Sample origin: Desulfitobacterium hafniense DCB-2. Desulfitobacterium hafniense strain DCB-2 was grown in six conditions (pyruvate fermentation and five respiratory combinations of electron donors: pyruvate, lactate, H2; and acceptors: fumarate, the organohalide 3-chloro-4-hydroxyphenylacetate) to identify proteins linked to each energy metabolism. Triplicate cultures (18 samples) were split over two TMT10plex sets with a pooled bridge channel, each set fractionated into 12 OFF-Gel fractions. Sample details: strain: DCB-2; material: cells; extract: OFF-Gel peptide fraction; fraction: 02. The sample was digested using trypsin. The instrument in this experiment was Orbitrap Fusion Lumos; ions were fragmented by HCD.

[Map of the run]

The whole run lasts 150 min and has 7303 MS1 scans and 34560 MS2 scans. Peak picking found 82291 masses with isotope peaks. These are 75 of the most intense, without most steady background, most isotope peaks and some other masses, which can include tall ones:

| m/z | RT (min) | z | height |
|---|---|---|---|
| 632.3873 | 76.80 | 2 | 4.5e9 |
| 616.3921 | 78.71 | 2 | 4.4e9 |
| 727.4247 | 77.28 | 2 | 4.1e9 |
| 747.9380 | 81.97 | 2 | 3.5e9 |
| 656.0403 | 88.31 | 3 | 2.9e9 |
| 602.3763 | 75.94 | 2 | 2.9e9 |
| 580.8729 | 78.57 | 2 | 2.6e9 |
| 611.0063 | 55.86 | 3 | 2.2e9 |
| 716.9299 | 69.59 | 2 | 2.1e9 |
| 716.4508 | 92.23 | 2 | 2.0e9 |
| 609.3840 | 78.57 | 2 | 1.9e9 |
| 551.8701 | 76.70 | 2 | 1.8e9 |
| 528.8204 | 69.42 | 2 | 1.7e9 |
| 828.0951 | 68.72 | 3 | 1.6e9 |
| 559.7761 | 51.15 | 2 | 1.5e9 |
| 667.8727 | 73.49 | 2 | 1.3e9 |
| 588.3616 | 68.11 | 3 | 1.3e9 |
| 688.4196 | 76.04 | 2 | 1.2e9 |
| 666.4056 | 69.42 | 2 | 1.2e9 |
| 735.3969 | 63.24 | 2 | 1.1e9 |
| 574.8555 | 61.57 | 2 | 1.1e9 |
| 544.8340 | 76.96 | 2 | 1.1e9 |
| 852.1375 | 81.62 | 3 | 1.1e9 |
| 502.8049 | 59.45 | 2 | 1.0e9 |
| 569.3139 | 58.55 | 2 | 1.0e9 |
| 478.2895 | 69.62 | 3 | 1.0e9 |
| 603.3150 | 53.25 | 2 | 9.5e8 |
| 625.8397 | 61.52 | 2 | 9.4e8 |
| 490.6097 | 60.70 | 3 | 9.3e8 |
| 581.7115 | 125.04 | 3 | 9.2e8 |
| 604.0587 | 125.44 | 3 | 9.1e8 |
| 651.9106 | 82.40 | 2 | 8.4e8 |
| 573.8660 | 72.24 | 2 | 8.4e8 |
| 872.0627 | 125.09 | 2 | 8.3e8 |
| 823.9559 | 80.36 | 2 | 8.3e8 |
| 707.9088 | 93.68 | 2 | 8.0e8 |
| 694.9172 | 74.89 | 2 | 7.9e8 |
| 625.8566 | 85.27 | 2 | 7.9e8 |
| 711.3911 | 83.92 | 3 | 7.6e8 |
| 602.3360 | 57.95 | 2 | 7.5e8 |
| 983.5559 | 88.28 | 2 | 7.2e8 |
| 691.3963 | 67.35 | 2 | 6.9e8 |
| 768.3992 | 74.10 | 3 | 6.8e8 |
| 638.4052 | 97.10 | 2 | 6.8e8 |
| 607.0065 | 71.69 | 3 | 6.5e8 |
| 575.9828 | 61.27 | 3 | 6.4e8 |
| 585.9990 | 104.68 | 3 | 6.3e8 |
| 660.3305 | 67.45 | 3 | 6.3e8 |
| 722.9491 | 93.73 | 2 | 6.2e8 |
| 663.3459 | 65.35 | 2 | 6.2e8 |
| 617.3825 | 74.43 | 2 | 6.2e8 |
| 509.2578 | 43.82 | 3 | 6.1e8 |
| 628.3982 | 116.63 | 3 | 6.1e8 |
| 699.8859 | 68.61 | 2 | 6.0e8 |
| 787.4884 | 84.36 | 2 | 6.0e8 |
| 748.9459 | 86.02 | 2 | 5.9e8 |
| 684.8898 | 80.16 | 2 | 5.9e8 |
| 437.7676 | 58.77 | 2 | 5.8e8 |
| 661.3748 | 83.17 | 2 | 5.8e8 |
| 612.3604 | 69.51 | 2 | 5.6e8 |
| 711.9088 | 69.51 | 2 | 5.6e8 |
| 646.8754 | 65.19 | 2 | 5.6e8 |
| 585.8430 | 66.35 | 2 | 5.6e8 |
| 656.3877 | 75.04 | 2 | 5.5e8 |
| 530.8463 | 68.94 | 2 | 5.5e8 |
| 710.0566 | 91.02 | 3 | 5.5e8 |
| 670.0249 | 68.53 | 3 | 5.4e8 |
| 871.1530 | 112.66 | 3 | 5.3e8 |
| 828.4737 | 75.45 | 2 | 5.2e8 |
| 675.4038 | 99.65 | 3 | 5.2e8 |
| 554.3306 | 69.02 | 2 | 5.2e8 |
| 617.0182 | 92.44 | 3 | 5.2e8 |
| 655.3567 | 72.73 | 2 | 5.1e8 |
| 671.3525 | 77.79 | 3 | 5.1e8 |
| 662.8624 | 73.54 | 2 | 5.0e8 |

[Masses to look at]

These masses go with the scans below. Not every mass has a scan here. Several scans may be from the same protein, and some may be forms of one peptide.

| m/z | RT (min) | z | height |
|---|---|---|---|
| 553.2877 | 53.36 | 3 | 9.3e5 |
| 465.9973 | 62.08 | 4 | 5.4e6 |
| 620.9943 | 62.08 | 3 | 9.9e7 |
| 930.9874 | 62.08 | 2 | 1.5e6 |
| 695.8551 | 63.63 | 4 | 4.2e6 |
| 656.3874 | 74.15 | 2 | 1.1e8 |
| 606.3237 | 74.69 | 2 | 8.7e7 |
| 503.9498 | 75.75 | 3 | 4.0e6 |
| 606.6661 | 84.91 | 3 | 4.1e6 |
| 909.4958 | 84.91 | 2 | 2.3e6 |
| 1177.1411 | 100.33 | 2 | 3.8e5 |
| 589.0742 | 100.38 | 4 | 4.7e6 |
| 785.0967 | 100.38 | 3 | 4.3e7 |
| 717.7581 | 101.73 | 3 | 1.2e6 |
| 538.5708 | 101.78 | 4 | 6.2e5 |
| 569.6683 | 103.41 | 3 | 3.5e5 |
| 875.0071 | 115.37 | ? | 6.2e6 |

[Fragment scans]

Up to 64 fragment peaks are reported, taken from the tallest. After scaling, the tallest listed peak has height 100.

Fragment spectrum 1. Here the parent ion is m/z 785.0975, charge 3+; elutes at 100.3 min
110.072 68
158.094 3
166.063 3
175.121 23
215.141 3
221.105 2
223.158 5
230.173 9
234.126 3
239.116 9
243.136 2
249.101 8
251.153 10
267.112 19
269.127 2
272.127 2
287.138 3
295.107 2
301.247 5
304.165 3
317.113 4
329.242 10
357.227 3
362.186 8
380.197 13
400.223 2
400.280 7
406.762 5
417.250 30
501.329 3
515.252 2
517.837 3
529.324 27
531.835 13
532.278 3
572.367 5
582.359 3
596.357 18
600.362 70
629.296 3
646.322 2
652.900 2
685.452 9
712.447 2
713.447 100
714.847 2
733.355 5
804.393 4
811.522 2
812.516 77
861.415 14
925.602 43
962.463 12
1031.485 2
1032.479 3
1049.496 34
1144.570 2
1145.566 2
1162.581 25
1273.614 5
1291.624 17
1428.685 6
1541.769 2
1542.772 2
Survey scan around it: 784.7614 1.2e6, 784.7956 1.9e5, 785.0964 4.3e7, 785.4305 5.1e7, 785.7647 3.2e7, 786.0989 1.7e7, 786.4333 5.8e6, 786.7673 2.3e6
Annotated peaks: 175.121 y1 +R, 304.165 y2 +E, 417.250 y3 +L, 532.278 y4 +D, 646.322 y5 +N, 733.355 y6 +S, 804.393 y7 +A, 861.415 y8 +G, 962.463 y9 +T, 1049.496 y10 +S, 1162.581 y11 +I, 1291.624 y12 +E, 1428.685 y13 +H, 714.847 y13 2+, 1541.769 y14 +L, 329.242 b1 +(+229.16)-V, 400.280 b2 +A, 529.324 b3 +E, 600.362 b4 +A, 713.447 b5 +L, 812.516 b6 +V, 925.602 b7 +L, 531.835 b8 2+ +H, 596.357 b9 2+ +E, 652.900 b10 2+ +I, 158.094 y1-NH3, 287.138 y2-NH3, 400.223 y3-NH3, 515.252 y4-NH3, 629.296 y5-NH3, 1031.485 y10-H2O, 1032.479 y10-NH3, 1144.570 y11-H2O, 1273.614 y12-H2O, 301.247 a1, 501.329 a3, 572.367 a4, 685.452 a5, 215.141 int. EI-CO, 223.158 int. LH-CO, 239.116 int. HE-CO, 243.136 int. EI, 249.101 int. HE-H2O, 251.153 int. LH, 267.112 int. HE, 272.127 int. AEA, 317.113 int. SND, 362.186 int. LHE-H2O, 380.197 int. LHE, 110.072 imm. H, 230.173 cleaved tag, 1145.566 y11-H2O iso1, 1542.772 y14 iso1
Peptide call: (+229.16)-VAEALVLHEISTGASNDLER - 99%
From: ATP-dependent zinc metalloprotease FtsH (ftsH, B8FZD0)

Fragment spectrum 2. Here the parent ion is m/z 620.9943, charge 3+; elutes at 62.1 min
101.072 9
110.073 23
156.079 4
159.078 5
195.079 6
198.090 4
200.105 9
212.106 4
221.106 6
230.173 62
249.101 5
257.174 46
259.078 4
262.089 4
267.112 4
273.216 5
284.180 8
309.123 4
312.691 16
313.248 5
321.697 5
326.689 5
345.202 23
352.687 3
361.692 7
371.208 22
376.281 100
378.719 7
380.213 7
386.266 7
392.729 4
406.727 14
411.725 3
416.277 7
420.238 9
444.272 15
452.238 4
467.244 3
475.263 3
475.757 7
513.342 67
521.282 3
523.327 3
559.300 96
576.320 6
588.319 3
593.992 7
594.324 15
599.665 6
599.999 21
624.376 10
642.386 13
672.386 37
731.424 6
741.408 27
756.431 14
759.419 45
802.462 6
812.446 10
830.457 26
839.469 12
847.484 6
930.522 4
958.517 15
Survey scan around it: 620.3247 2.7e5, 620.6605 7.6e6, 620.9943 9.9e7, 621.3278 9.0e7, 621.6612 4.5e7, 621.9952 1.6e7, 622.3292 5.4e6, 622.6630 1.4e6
Annotated peaks: 376.281 y1 +K(+229.16), 513.342 y2 +H, 257.174 y2 2+, 642.386 y3 +E, 321.697 y3 2+, 756.431 y4 +N, 378.719 y4 2+, 452.238 y5 2+ +M(+15.99), 345.202 b1 +(+229.16)-D, 444.272 b2 +V, 559.300 b3 +D, 672.386 b4 +L, 759.419 b5 +S, 830.457 b6 +A, 958.517 b7 +Q, 624.376 y3-H2O, 312.691 y3-H2O 2+, 839.469 y5-CH4SO, 420.238 y5-CH4SO 2+, 741.408 b5-H2O, 812.446 b6-H2O, 416.277 a2, 731.424 a5, 802.462 a6, 930.522 a7, 599.665 p-CH4SO 3+, 159.078 int. SA, 200.105 int. AQ, 249.101 int. EH-H2O, 262.089 int. M(+15.99)N, 267.112 int. EH, 101.072 imm. Q, 110.073 imm. H, 230.173 cleaved tag
Peptide call: (+229.16)-DVDLSAQM(+15.99)NEHK(+229.16) - 99%
From: ATP-dependent zinc metalloprotease FtsH (ftsH, B8FZD0)

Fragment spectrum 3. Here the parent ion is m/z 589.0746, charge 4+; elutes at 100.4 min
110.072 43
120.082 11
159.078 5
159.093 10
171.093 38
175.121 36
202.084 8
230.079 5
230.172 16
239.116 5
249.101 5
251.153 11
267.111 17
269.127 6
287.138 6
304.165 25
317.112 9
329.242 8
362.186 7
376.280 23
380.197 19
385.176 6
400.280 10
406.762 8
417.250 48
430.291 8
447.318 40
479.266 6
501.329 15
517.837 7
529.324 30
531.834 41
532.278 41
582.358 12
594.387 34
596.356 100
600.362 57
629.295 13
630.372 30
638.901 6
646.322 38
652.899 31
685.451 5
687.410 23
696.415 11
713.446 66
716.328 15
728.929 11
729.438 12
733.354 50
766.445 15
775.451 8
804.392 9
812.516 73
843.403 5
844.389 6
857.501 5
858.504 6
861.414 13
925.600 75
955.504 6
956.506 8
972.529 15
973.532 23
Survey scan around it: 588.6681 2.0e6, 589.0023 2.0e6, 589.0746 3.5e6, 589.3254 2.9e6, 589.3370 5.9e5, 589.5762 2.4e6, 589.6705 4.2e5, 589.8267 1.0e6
Same neutral mass as scan 1, in a different charge state and at about the same time. Shared peaks include scan 1's y1, y2, y3, y4, y5, y6, y7 and y8.
Annotated peaks: 175.121 y1 +R, 304.165 y2 +E, 417.250 y3 +L, 532.278 y4 +D, 646.322 y5 +N, 733.354 y6 +S, 804.392 y7 +A, 861.414 y8 +G, 329.242 b1 +(+229.16)-V, 400.280 b2 +A, 529.324 b3 +E, 600.362 b4 +A, 713.446 b5 +L, 812.516 b6 +V, 925.600 b7 +L, 531.834 b8 2+ +H, 596.356 b9 2+ +E, 652.899 b10 2+ +I, 696.415 b11 2+ +S, 775.451 b13 2+ +TG, 287.138 y2-NH3, 629.295 y5-NH3, 716.328 y6-NH3, 843.403 y8-H2O, 844.389 y8-NH3, 687.410 b11-H2O 2+, 766.445 b13-H2O 2+, 501.329 a3, 685.451 a5, 159.078 int. TG, 202.084 int. SN, 230.079 int. ND, 239.116 int. HE-CO, 249.101 int. HE-H2O, 251.153 int. LH, 267.111 int. HE, 317.112 int. SND, 362.186 int. LHE-H2O, 380.197 int. LHE, 479.266 int. VLHE, 110.072 imm. H, 230.172 cleaved tag
Peptide call: (+229.16)-VAEALVLHEISTGASNDLER - 99%
From: ATP-dependent zinc metalloprotease FtsH (ftsH, B8FZD0)

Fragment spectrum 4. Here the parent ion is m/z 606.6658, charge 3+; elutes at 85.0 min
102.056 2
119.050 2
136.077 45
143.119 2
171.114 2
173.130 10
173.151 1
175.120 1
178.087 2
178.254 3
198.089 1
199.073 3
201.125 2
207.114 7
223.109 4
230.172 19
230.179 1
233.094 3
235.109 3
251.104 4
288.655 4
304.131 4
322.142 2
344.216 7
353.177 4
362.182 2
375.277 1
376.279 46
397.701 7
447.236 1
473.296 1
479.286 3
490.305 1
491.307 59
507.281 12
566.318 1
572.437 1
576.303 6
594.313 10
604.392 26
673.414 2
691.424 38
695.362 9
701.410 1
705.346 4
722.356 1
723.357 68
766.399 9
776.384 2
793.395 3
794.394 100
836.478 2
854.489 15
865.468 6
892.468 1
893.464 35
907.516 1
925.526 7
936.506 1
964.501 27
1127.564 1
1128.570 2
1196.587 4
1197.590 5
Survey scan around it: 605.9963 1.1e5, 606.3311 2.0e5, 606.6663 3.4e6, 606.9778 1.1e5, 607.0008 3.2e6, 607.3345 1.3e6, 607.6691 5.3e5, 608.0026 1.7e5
Annotated peaks: 376.279 y1 +K(+229.16), 491.307 y2 +D, 604.392 y3 +I, 691.424 y4 +S, 854.489 y5 +Y, 925.526 y6 +A, 344.216 b1 +(+229.16)-N, 507.281 b2 +Y, 594.313 b3 +S, 723.357 b4 +E, 794.394 b5 +A, 893.464 b6 +V, 964.501 b7 +A, 1127.564 b8 +Y, 473.296 y2-H2O, 673.414 y4-H2O, 836.478 y5-H2O, 907.516 y6-H2O, 576.303 b3-H2O, 705.346 b4-H2O, 776.384 b5-H2O, 1196.587 b9-H2O, 479.286 a2, 566.318 a3, 695.362 a4, 766.399 a5, 865.468 a6, 936.506 a7, 143.119 int. AV-CO, 171.114 int. AV, 173.130 int. SI-CO, 201.125 int. SI, 207.114 int. AY-CO, 223.109 int. YS-CO, 233.094 int. YS-H2O, 235.109 int. AY, 251.104 int. YS, 304.131 int. AYS-H2O, 322.142 int. AYS, 102.056 imm. E, 136.077 imm. Y, 230.172 cleaved tag, 1128.570 b8 iso1, 1197.590 b9-H2O iso1
Peptide call: (+229.16)-NYSEAVAYSIDK(+229.16) - 99%
From: ATP-dependent zinc metalloprotease FtsH (ftsH, B8FZD0)

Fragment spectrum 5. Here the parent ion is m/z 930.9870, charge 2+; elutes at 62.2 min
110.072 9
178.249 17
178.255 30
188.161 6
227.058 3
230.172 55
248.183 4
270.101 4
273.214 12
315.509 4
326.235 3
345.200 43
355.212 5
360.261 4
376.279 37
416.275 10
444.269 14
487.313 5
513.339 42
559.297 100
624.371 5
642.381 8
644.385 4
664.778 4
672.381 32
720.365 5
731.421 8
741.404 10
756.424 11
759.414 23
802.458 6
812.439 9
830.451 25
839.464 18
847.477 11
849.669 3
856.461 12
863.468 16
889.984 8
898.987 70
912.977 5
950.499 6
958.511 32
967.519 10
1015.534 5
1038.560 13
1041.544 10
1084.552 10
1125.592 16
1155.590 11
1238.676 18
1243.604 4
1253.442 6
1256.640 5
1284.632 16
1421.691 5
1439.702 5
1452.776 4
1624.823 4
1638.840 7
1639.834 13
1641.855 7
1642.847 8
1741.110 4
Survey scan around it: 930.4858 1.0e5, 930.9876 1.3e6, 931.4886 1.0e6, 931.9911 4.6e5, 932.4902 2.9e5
Same neutral mass as scan 2, at another charge and at about the same time. Recurring here: that scan's b4, b5, b6, b7, y1, y2, y3 and y4.
Annotated peaks: 376.279 y1 +K(+229.16), 513.339 y2 +H, 642.381 y3 +E, 756.424 y4 +N, 345.200 b1 +(+229.16)-D, 444.269 b2 +V, 559.297 b3 +D, 672.381 b4 +L, 759.414 b5 +S, 830.451 b6 +A, 958.511 b7 +Q, 624.371 y3-H2O, 839.464 y5-CH4SO, 967.519 y6-CH4SO, 1038.560 y7-CH4SO, 1084.552 y7-H2O, 1125.592 y8-CH4SO, 1238.676 y9-CH4SO, 1452.776 y11-CH4SO, 741.404 b5-H2O, 812.439 b6-H2O, 1041.544 b8-CH4SO, 1155.590 b9-CH4SO, 1284.632 b10-CH4SO, 1421.691 b11-CH4SO, 416.275 a2, 644.385 a4, 731.421 a5, 802.458 a6, 898.987 p-CH4SO 2+, 110.072 imm. H, 230.172 cleaved tag
Peptide call: (+229.16)-DVDLSAQM(+15.99)NEHK(+229.16) - 99%
From: ATP-dependent zinc metalloprotease FtsH (ftsH, B8FZD0)

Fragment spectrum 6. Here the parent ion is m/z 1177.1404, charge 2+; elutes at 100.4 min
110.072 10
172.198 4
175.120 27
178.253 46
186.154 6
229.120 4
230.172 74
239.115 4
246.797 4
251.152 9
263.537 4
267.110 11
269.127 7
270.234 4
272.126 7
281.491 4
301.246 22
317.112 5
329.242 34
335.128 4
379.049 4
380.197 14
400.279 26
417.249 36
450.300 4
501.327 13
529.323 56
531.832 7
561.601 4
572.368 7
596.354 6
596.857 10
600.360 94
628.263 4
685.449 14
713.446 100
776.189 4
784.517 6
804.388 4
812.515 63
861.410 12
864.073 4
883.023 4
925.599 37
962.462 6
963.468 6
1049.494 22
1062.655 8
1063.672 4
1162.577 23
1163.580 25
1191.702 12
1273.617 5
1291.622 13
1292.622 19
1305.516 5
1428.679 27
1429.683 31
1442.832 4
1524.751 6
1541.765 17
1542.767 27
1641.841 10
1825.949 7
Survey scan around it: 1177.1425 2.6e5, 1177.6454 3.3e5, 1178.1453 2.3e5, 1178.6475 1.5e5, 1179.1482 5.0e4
The same neutral mass as scan 3, in a different charge state and at about the same time. Recurring here: that scan's b4, b5, b6, b7, y1, y3, y7 and y8.
Annotated peaks: 175.120 y1 +R, 417.249 y3 +LE, 804.388 y7, 861.410 y8 +G, 962.462 y9 +T, 1049.494 y10 +S, 1162.577 y11 +I, 1291.622 y12 +E, 1428.679 y13 +H, 1541.765 y14 +L, 329.242 b1 +(+229.16)-V, 400.279 b2 +A, 529.323 b3 +E, 600.360 b4 +A, 713.446 b5 +L, 812.515 b6 +V, 925.599 b7 +L, 1062.655 b8 +H, 1191.702 b9 +E, 1273.617 y12-H2O, 1524.751 y14-NH3, 301.246 a1, 501.327 a3, 572.368 a4, 685.449 a5, 784.517 a6, 229.120 int. DL, 239.115 int. HE-CO, 251.152 int. LH, 267.110 int. HE, 272.126 int. AEA, 317.112 int. SND, 380.197 int. LHE, 110.072 imm. H, 230.172 cleaved tag, 963.468 y9 iso1, 1163.580 y11 iso1, 1292.622 y12 iso1, 1429.683 y13 iso1, 1542.767 y14 iso1
Peptide call: (+229.16)-VAEALVLHEISTGASNDLER - 99%
From: ATP-dependent zinc metalloprotease FtsH (ftsH, B8FZD0)

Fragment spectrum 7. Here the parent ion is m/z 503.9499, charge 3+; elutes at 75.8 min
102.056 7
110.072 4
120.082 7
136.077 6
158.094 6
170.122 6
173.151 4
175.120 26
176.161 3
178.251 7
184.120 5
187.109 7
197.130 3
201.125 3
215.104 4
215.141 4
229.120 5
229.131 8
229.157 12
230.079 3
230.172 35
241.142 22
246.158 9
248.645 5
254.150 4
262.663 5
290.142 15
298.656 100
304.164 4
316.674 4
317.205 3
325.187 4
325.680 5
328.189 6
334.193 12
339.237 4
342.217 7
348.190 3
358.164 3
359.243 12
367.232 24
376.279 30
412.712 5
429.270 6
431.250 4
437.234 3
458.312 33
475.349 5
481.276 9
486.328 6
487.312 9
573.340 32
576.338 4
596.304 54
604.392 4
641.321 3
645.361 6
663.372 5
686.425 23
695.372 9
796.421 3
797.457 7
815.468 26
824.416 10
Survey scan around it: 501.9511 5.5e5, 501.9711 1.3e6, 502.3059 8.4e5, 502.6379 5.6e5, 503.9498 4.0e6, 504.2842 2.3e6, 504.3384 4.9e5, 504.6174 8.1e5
Annotated peaks: 175.120 y1 +R, 246.158 y2 +A, 359.243 y3 +L, 458.312 y4 +V, 573.340 y5 +D, 686.425 y6 +L, 815.468 y7 +E, 367.232 b1 +(+229.16)-H, 184.120 b1 2+, 481.276 b2 +N, 241.142 b2 2+, 596.304 b3 +D, 298.656 b3 2+, 695.372 b4 +V, 348.190 b4 2+, 824.416 b5 +E, 412.712 b5 2+, 158.094 y1-NH3, 229.131 y2-NH3, 342.217 y3-NH3, 797.457 y7-H2O, 290.142 b3-NH3 2+, 339.237 a1, 796.421 a5, 187.109 int. DV-CO, 201.125 int. VE-CO, 215.104 int. DV, 229.120 int. VE, 230.079 int. ND, 328.189 int. LDV, 358.164 int. ELD, 102.056 imm. E, 110.072 imm. H, 230.172 cleaved tag
Peptide call: (+229.16)-HNDVELDVLAR - 99%
From: ATP-dependent zinc metalloprotease FtsH (ftsH, B8FZD0)

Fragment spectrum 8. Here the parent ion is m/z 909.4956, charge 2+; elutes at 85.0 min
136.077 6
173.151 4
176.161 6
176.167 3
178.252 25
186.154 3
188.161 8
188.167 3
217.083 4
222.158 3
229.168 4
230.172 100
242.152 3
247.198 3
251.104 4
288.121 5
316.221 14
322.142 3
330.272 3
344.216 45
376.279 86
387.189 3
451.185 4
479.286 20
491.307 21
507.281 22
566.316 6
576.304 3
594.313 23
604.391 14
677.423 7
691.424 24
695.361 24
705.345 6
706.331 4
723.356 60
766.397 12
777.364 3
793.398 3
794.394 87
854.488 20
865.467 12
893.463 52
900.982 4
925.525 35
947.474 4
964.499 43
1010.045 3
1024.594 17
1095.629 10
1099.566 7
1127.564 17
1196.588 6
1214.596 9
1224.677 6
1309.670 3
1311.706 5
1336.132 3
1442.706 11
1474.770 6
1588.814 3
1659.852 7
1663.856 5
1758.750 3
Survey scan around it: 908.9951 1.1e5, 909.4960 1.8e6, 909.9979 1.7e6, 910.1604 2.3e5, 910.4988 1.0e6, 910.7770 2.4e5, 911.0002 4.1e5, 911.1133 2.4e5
The same neutral mass as scan 4, at another charge and at about the same time. The peaks in common include that scan's b7, b8, y1, y2, y3, y4, y5 and y6.
Annotated peaks: 376.279 y1 +K(+229.16), 491.307 y2 +D, 604.391 y3 +I, 691.424 y4 +S, 854.488 y5 +Y, 925.525 y6 +A, 1024.594 y7 +V, 1095.629 y8 +A, 1224.677 y9 +E, 1311.706 y10 +S, 1474.770 y11 +Y, 344.216 b1 +(+229.16)-N, 507.281 b2 +Y, 594.313 b3 +S, 723.356 b4 +E, 794.394 b5 +A, 893.463 b6 +V, 964.499 b7 +A, 1127.564 b8 +Y, 1214.596 b9 +S, 1442.706 b11 +ID, 576.304 b3-H2O, 705.345 b4-H2O, 706.331 b4-NH3, 777.364 b5-NH3, 947.474 b7-NH3, 1196.588 b9-H2O, 1309.670 b10-H2O, 316.221 a1, 479.286 a2, 566.316 a3, 695.361 a4, 766.397 a5, 865.467 a6, 1099.566 a8, 900.982 p-NH3 2+, 217.083 int. SE, 242.152 int. AVA, 251.104 int. YS, 288.121 int. SEA, 322.142 int. AYS, 387.189 int. SEAV, 451.185 int. YSEA, 136.077 imm. Y, 230.172 cleaved tag
Peptide call: (+229.16)-NYSEAVAYSIDK(+229.16) - 99%
From: ATP-dependent zinc metalloprotease FtsH (ftsH, B8FZD0)

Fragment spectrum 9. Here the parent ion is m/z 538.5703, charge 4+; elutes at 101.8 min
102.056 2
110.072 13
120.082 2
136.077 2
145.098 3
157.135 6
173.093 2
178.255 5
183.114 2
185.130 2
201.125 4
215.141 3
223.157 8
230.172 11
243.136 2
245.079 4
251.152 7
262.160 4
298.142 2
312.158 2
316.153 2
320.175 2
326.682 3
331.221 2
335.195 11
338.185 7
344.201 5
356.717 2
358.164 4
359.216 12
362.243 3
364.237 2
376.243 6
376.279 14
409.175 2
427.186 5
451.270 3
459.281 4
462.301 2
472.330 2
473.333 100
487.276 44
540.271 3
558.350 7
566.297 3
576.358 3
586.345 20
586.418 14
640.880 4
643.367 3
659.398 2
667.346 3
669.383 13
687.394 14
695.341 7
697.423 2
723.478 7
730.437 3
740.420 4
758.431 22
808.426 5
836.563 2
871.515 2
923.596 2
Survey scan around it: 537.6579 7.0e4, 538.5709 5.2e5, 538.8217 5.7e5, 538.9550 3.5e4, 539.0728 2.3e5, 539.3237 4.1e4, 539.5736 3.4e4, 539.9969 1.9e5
Annotated peaks: 376.279 y1 +K(+229.16), 473.333 y2 +P, 586.418 y3 +I, 723.478 y4 +H, 362.243 y4 2+, 836.563 y5 +L, 923.596 y6 +S, 462.301 y6 2+, 576.358 y8 2+ +DI, 640.880 y9 2+ +E, 697.423 y10 2+ +I, 359.216 b1 +(+229.16)-E, 487.276 b2 +Q, 586.345 b3 +V, 687.394 b4 +T, 758.431 b5 +A, 871.515 b6 +I, 669.383 b4-H2O, 740.420 b5-H2O, 331.221 a1, 459.281 a2, 558.350 a3, 659.398 a4, 730.437 a5, 145.098 int. TA-CO, 157.135 int. AI-CO, 173.093 int. TA, 183.114 int. VT-H2O, 185.130 int. AI, 201.125 int. VT, 215.141 int. IE-CO, 223.157 int. LH-CO, 243.136 int. IE, 245.079 int. ED, 251.152 int. LH, 298.142 int. DIS-H2O, 316.153 int. DIS, 320.175 int. SLH-H2O, 338.185 int. SLH, 358.164 int. IED, 364.237 int. LHI, 451.270 int. ISLH, 102.056 imm. E, 110.072 imm. H, 230.172 cleaved tag
Peptide call: (+229.16)-EQVTAIEDISLHIPK(+229.16) - 99%
From: a variant or close relative of Methionine import ATP-binding protein MetN (metN, Q24QI5)

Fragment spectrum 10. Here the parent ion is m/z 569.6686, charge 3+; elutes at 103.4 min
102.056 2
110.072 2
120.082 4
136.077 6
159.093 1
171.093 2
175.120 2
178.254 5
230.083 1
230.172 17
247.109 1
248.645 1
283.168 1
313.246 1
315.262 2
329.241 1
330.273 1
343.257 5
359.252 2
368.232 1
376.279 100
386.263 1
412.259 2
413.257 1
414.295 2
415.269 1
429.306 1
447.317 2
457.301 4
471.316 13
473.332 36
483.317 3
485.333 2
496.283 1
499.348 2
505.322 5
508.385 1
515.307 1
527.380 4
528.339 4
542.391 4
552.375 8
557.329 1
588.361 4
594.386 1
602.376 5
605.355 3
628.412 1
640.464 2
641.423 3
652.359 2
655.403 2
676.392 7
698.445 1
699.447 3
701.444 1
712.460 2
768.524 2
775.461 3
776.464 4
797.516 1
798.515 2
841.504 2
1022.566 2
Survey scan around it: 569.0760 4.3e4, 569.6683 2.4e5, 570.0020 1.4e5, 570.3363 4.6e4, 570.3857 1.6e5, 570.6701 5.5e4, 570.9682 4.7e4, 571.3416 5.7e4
Annotated peaks: 376.279 y1 +K(+229.16), 505.322 y2 +E, 652.359 y3 +M(+15.99), 343.257 b1 +(+229.16)-L, 457.301 b2 +N, 528.339 b3 +A, 641.423 b4 +I, 712.460 b5 +A, 841.504 b6 +E, 359.252 y1-NH3, 588.361 y3-CH4SO, 701.444 y4-CH4SO, 315.262 a1, 429.306 a2, 102.056 imm. E, 230.172 cleaved tag
Peptide call: (+229.16)-LNAIAETLM(+15.99)EK(+229.16) - 99%
From: ATP-dependent zinc metalloprotease FtsH (ftsH, B8FZD0) (or a close relative)

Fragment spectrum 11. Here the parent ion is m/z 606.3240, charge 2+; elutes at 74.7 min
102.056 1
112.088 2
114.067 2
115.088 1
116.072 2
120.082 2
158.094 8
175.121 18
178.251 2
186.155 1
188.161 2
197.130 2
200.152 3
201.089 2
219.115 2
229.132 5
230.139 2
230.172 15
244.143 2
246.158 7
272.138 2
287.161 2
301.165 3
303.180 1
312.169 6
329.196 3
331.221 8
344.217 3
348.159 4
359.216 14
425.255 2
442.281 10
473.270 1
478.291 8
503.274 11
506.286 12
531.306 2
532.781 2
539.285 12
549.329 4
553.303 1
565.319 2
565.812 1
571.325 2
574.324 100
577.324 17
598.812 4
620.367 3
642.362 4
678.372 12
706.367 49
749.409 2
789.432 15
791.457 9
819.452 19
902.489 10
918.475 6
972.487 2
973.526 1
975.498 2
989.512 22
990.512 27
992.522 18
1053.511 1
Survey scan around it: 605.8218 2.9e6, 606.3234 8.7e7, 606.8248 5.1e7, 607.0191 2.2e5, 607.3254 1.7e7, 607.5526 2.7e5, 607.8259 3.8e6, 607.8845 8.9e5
Annotated peaks: 175.121 y1 +R, 246.158 y2 +A, 359.216 b1 +(+229.16)-E, 506.286 b2 +F, 577.324 b3 +A, 706.367 b4 +E, 819.452 b5 +L, 158.094 y1-NH3, 229.132 y2-NH3, 329.196 y3-CH4SO, 442.281 y4-CH4SO, 571.325 y5-CH4SO, 642.362 y6-CH4SO, 789.432 y7-CH4SO, 902.489 b6-CH4SO, 973.526 b7-CH4SO, 331.221 a1, 478.291 a2, 549.329 a3, 678.372 a4, 791.457 a5, 574.324 p-CH4SO 2+, 348.159 int. FAE, 102.056 imm. E, 112.088 imm. R-NH3, 120.082 imm. F, 230.172 cleaved tag
Peptide call: (+229.16)-EFAELM(+15.99)AR - 99%
From: ATP-dependent zinc metalloprotease FtsH (ftsH, B8FZD0)

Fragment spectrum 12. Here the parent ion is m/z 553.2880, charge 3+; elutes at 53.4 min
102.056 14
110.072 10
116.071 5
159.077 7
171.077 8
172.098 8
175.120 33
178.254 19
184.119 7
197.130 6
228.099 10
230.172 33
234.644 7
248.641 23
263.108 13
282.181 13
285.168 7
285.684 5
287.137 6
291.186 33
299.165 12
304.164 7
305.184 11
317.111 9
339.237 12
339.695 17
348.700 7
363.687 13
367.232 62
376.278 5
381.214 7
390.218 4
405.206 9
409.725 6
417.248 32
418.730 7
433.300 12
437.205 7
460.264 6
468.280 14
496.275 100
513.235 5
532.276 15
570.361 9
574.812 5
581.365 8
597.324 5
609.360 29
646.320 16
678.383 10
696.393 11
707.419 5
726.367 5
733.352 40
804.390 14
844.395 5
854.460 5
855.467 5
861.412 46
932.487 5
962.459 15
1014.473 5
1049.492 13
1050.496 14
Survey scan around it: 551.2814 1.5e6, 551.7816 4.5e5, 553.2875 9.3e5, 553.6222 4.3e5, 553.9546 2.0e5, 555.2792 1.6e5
Relative to scan 6, the neutral mass is about 695.42 Da lighter. The peaks in common include scan 6's y1, y3, y7, y8, y9 and y10. Moved by the same mass: scan 6's b8 to 367.232 (b1 here), b9 to 496.275 (b2 here).
Annotated peaks: 175.120 y1 +R, 304.164 y2 +E, 417.248 y3 +L, 532.276 y4 +D, 646.320 y5 +N, 733.352 y6 +S, 804.390 y7 +A, 861.412 y8 +G, 962.459 y9 +T, 1049.492 y10 +S, 367.232 b1 +(+229.16)-H, 184.119 b1 2+, 496.275 b2 +E, 248.641 b2 2+, 609.360 b3 +I, 305.184 b3 2+, 696.393 b4 +S, 348.700 b4 2+, 854.460 b6 +TG, 287.137 y2-NH3, 678.383 b4-H2O, 339.695 b4-H2O 2+, 390.218 b5-H2O 2+, 418.730 b6-H2O 2+, 339.237 a1, 468.280 a2, 581.365 a3, 159.077 int. TG, 317.111 int. SND, 102.056 imm. E, 110.072 imm. H, 230.172 cleaved tag, 855.467 b6 iso1, 1050.496 y10 iso1
Peptide call: (+229.16)-HEISTGASNDLER - 99%
From: ATP-dependent zinc metalloprotease FtsH (ftsH, B8FZD0)

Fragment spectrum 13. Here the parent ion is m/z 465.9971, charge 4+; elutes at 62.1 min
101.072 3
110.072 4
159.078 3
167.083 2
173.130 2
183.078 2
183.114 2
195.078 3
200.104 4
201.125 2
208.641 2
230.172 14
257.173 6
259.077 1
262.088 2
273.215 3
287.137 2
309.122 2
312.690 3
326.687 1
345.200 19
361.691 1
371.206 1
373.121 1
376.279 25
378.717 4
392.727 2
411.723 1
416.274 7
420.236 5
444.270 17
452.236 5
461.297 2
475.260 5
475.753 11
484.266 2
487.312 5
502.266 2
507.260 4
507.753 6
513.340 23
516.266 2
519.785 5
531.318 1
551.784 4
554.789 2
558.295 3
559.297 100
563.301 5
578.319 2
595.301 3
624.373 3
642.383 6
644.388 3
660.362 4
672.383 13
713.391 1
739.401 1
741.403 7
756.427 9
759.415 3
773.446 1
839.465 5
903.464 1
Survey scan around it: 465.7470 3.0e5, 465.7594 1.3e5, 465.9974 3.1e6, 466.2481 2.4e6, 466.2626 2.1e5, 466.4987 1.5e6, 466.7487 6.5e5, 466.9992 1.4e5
Same neutral mass as scan 5, at another charge and at about the same time. The peaks in common include that scan's b2, b3, b4, b5, y1, y2, y3 and y4.
Annotated peaks: 376.279 y1 +K(+229.16), 513.340 y2 +H, 257.173 y2 2+, 642.383 y3 +E, 756.427 y4 +N, 378.717 y4 2+, 903.464 y5 +M(+15.99), 452.236 y5 2+, 516.266 y6 2+ +Q, 551.784 y7 2+ +A, 595.301 y8 2+ +S, 345.200 b1 +(+229.16)-D, 444.270 b2 +V, 559.297 b3 +D, 672.383 b4 +L, 759.415 b5 +S, 624.373 y3-H2O, 312.690 y3-H2O 2+, 739.401 y4-NH3, 839.465 y5-CH4SO, 420.236 y5-CH4SO 2+, 484.266 y6-CH4SO 2+, 507.260 y6-H2O 2+, 507.753 y6-NH3 2+, 519.785 y7-CH4SO 2+, 563.301 y8-CH4SO 2+, 741.403 b5-H2O, 416.274 a2, 644.388 a4, 159.078 int. SA, 173.130 int. LS-CO, 183.114 int. LS-H2O, 200.104 int. AQ, 201.125 int. LS, 262.088 int. M(+15.99)N, 287.137 int. SAQ, 101.072 imm. Q, 110.072 imm. H, 230.172 cleaved tag
Peptide call: (+229.16)-DVDLSAQM(+15.99)NEHK(+229.16) - 99%
From: ATP-dependent zinc metalloprotease FtsH (ftsH, B8FZD0)

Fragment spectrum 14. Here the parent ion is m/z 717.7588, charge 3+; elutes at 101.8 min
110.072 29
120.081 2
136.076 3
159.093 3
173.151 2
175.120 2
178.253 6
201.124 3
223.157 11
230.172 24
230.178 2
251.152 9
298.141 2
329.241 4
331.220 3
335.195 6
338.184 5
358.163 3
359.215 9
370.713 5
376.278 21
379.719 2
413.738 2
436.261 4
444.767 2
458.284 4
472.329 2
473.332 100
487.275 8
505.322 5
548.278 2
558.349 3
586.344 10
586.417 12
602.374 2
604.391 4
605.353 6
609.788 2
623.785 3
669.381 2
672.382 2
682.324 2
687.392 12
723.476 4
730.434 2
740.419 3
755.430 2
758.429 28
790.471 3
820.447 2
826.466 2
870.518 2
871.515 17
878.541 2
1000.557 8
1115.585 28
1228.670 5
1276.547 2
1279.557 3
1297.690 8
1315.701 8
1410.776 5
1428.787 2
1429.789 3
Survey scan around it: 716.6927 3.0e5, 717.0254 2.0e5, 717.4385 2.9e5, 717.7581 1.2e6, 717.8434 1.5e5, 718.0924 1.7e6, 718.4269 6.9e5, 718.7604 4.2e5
Same neutral mass as scan 9, in a different charge state and at about the same time. Recurring here: scan 9's b3, b4, b5, b6, y1, y2, y3 and y4.
Annotated peaks: 376.278 y1 +K(+229.16), 473.332 y2 +P, 586.417 y3 +I, 723.476 y4 +H, 359.215 b1 +(+229.16)-E, 487.275 b2 +Q, 586.344 b3 +V, 687.392 b4 +T, 758.429 b5 +A, 871.515 b6 +I, 1000.557 b7 +E, 1115.585 b8 +D, 1228.670 b9 +I, 1315.701 b10 +S, 1428.787 b11 +L, 669.381 b4-H2O, 740.419 b5-H2O, 1297.690 b10-H2O, 1410.776 b11-H2O, 331.220 a1, 558.349 a3, 730.434 a5, 201.124 int. VT, 223.157 int. LH-CO, 251.152 int. LH, 338.184 int. SLH, 358.163 int. IED, 110.072 imm. H, 230.172 cleaved tag, 1429.789 b11 iso1
Peptide call: (+229.16)-EQVTAIEDISLHIPK(+229.16) - 99%
From: a variant or close relative of Methionine import ATP-binding protein MetN (metN, Q24QI5)

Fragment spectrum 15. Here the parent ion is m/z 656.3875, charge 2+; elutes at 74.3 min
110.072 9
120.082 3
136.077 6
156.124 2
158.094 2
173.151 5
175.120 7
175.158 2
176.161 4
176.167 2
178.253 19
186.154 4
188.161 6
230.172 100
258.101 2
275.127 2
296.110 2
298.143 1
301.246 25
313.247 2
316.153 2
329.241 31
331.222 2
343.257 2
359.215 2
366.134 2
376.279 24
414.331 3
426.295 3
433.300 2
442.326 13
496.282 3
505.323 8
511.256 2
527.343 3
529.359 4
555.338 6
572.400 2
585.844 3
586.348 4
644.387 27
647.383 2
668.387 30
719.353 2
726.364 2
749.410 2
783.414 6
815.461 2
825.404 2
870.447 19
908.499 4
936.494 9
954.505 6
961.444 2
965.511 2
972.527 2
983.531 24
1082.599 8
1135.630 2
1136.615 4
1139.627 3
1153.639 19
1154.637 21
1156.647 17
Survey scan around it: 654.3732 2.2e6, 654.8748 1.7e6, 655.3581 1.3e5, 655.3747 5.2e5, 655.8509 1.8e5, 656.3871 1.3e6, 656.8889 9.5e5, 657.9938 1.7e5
Annotated peaks: 376.279 y1 +K(+229.16), 505.323 y2 +E, 668.387 y3 +Y, 783.414 y4 +D, 870.447 y5 +S, 983.531 y6 +I, 329.241 b1 +(+229.16)-V, 442.326 b2 +I, 529.359 b3 +S, 644.387 b4 +D, 936.494 b6 +YE, 301.246 a1, 414.331 a2, 908.499 a6, 647.383 p-H2O 2+, 298.143 int. ISD-H2O, 316.153 int. ISD, 366.134 int. SDY, 136.077 imm. Y, 230.172 cleaved tag
Peptide call: (+229.16)-VISDYEK(+229.16) - 99%
From: ATP-dependent zinc metalloprotease FtsH (ftsH, B8FZD0)

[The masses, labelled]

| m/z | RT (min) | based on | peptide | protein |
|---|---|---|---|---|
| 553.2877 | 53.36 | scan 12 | (+229.16)-HEISTGASNDLER | ftsH |
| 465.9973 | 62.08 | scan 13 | (+229.16)-DVDLSAQM(+15.99)NEHK(+229.16) | ftsH |
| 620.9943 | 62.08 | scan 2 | (+229.16)-DVDLSAQM(+15.99)NEHK(+229.16) | ftsH |
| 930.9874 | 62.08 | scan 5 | (+229.16)-DVDLSAQM(+15.99)NEHK(+229.16) | ftsH |
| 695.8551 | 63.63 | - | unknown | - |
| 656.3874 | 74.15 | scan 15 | (+229.16)-VISDYEK(+229.16) | ftsH |
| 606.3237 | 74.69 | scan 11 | (+229.16)-EFAELM(+15.99)AR | ftsH |
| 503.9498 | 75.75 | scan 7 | (+229.16)-HNDVELDVLAR | ftsH |
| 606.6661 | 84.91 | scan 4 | (+229.16)-NYSEAVAYSIDK(+229.16) | ftsH |
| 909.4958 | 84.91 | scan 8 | (+229.16)-NYSEAVAYSIDK(+229.16) | ftsH |
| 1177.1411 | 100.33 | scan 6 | (+229.16)-VAEALVLHEISTGASNDLER | ftsH |
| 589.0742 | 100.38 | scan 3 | (+229.16)-VAEALVLHEISTGASNDLER | ftsH |
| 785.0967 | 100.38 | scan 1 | (+229.16)-VAEALVLHEISTGASNDLER | ftsH |
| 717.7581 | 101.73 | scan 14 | (+229.16)-EQVTAIEDISLHIPK(+229.16) | a variant or close relative of metN |
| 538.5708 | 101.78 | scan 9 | (+229.16)-EQVTAIEDISLHIPK(+229.16) | a variant or close relative of metN |
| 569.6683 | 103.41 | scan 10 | (+229.16)-LNAIAETLM(+15.99)EK(+229.16) | ftsH (or a close relative) |
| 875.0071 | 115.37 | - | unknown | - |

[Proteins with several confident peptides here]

- Scans 1, 2, 3, 4, 5, 6, 7, 8, 10, 11, 12, 13 and 15: 8 peptides of ATP-dependent zinc metalloprotease FtsH (ftsH, B8FZD0). These scans cover residues 80-91, 346-356, 407-413, 479-498, 539-550, 574-584 and 591-598 of its 657 residues. 1 of the peptides could also come from a close relative.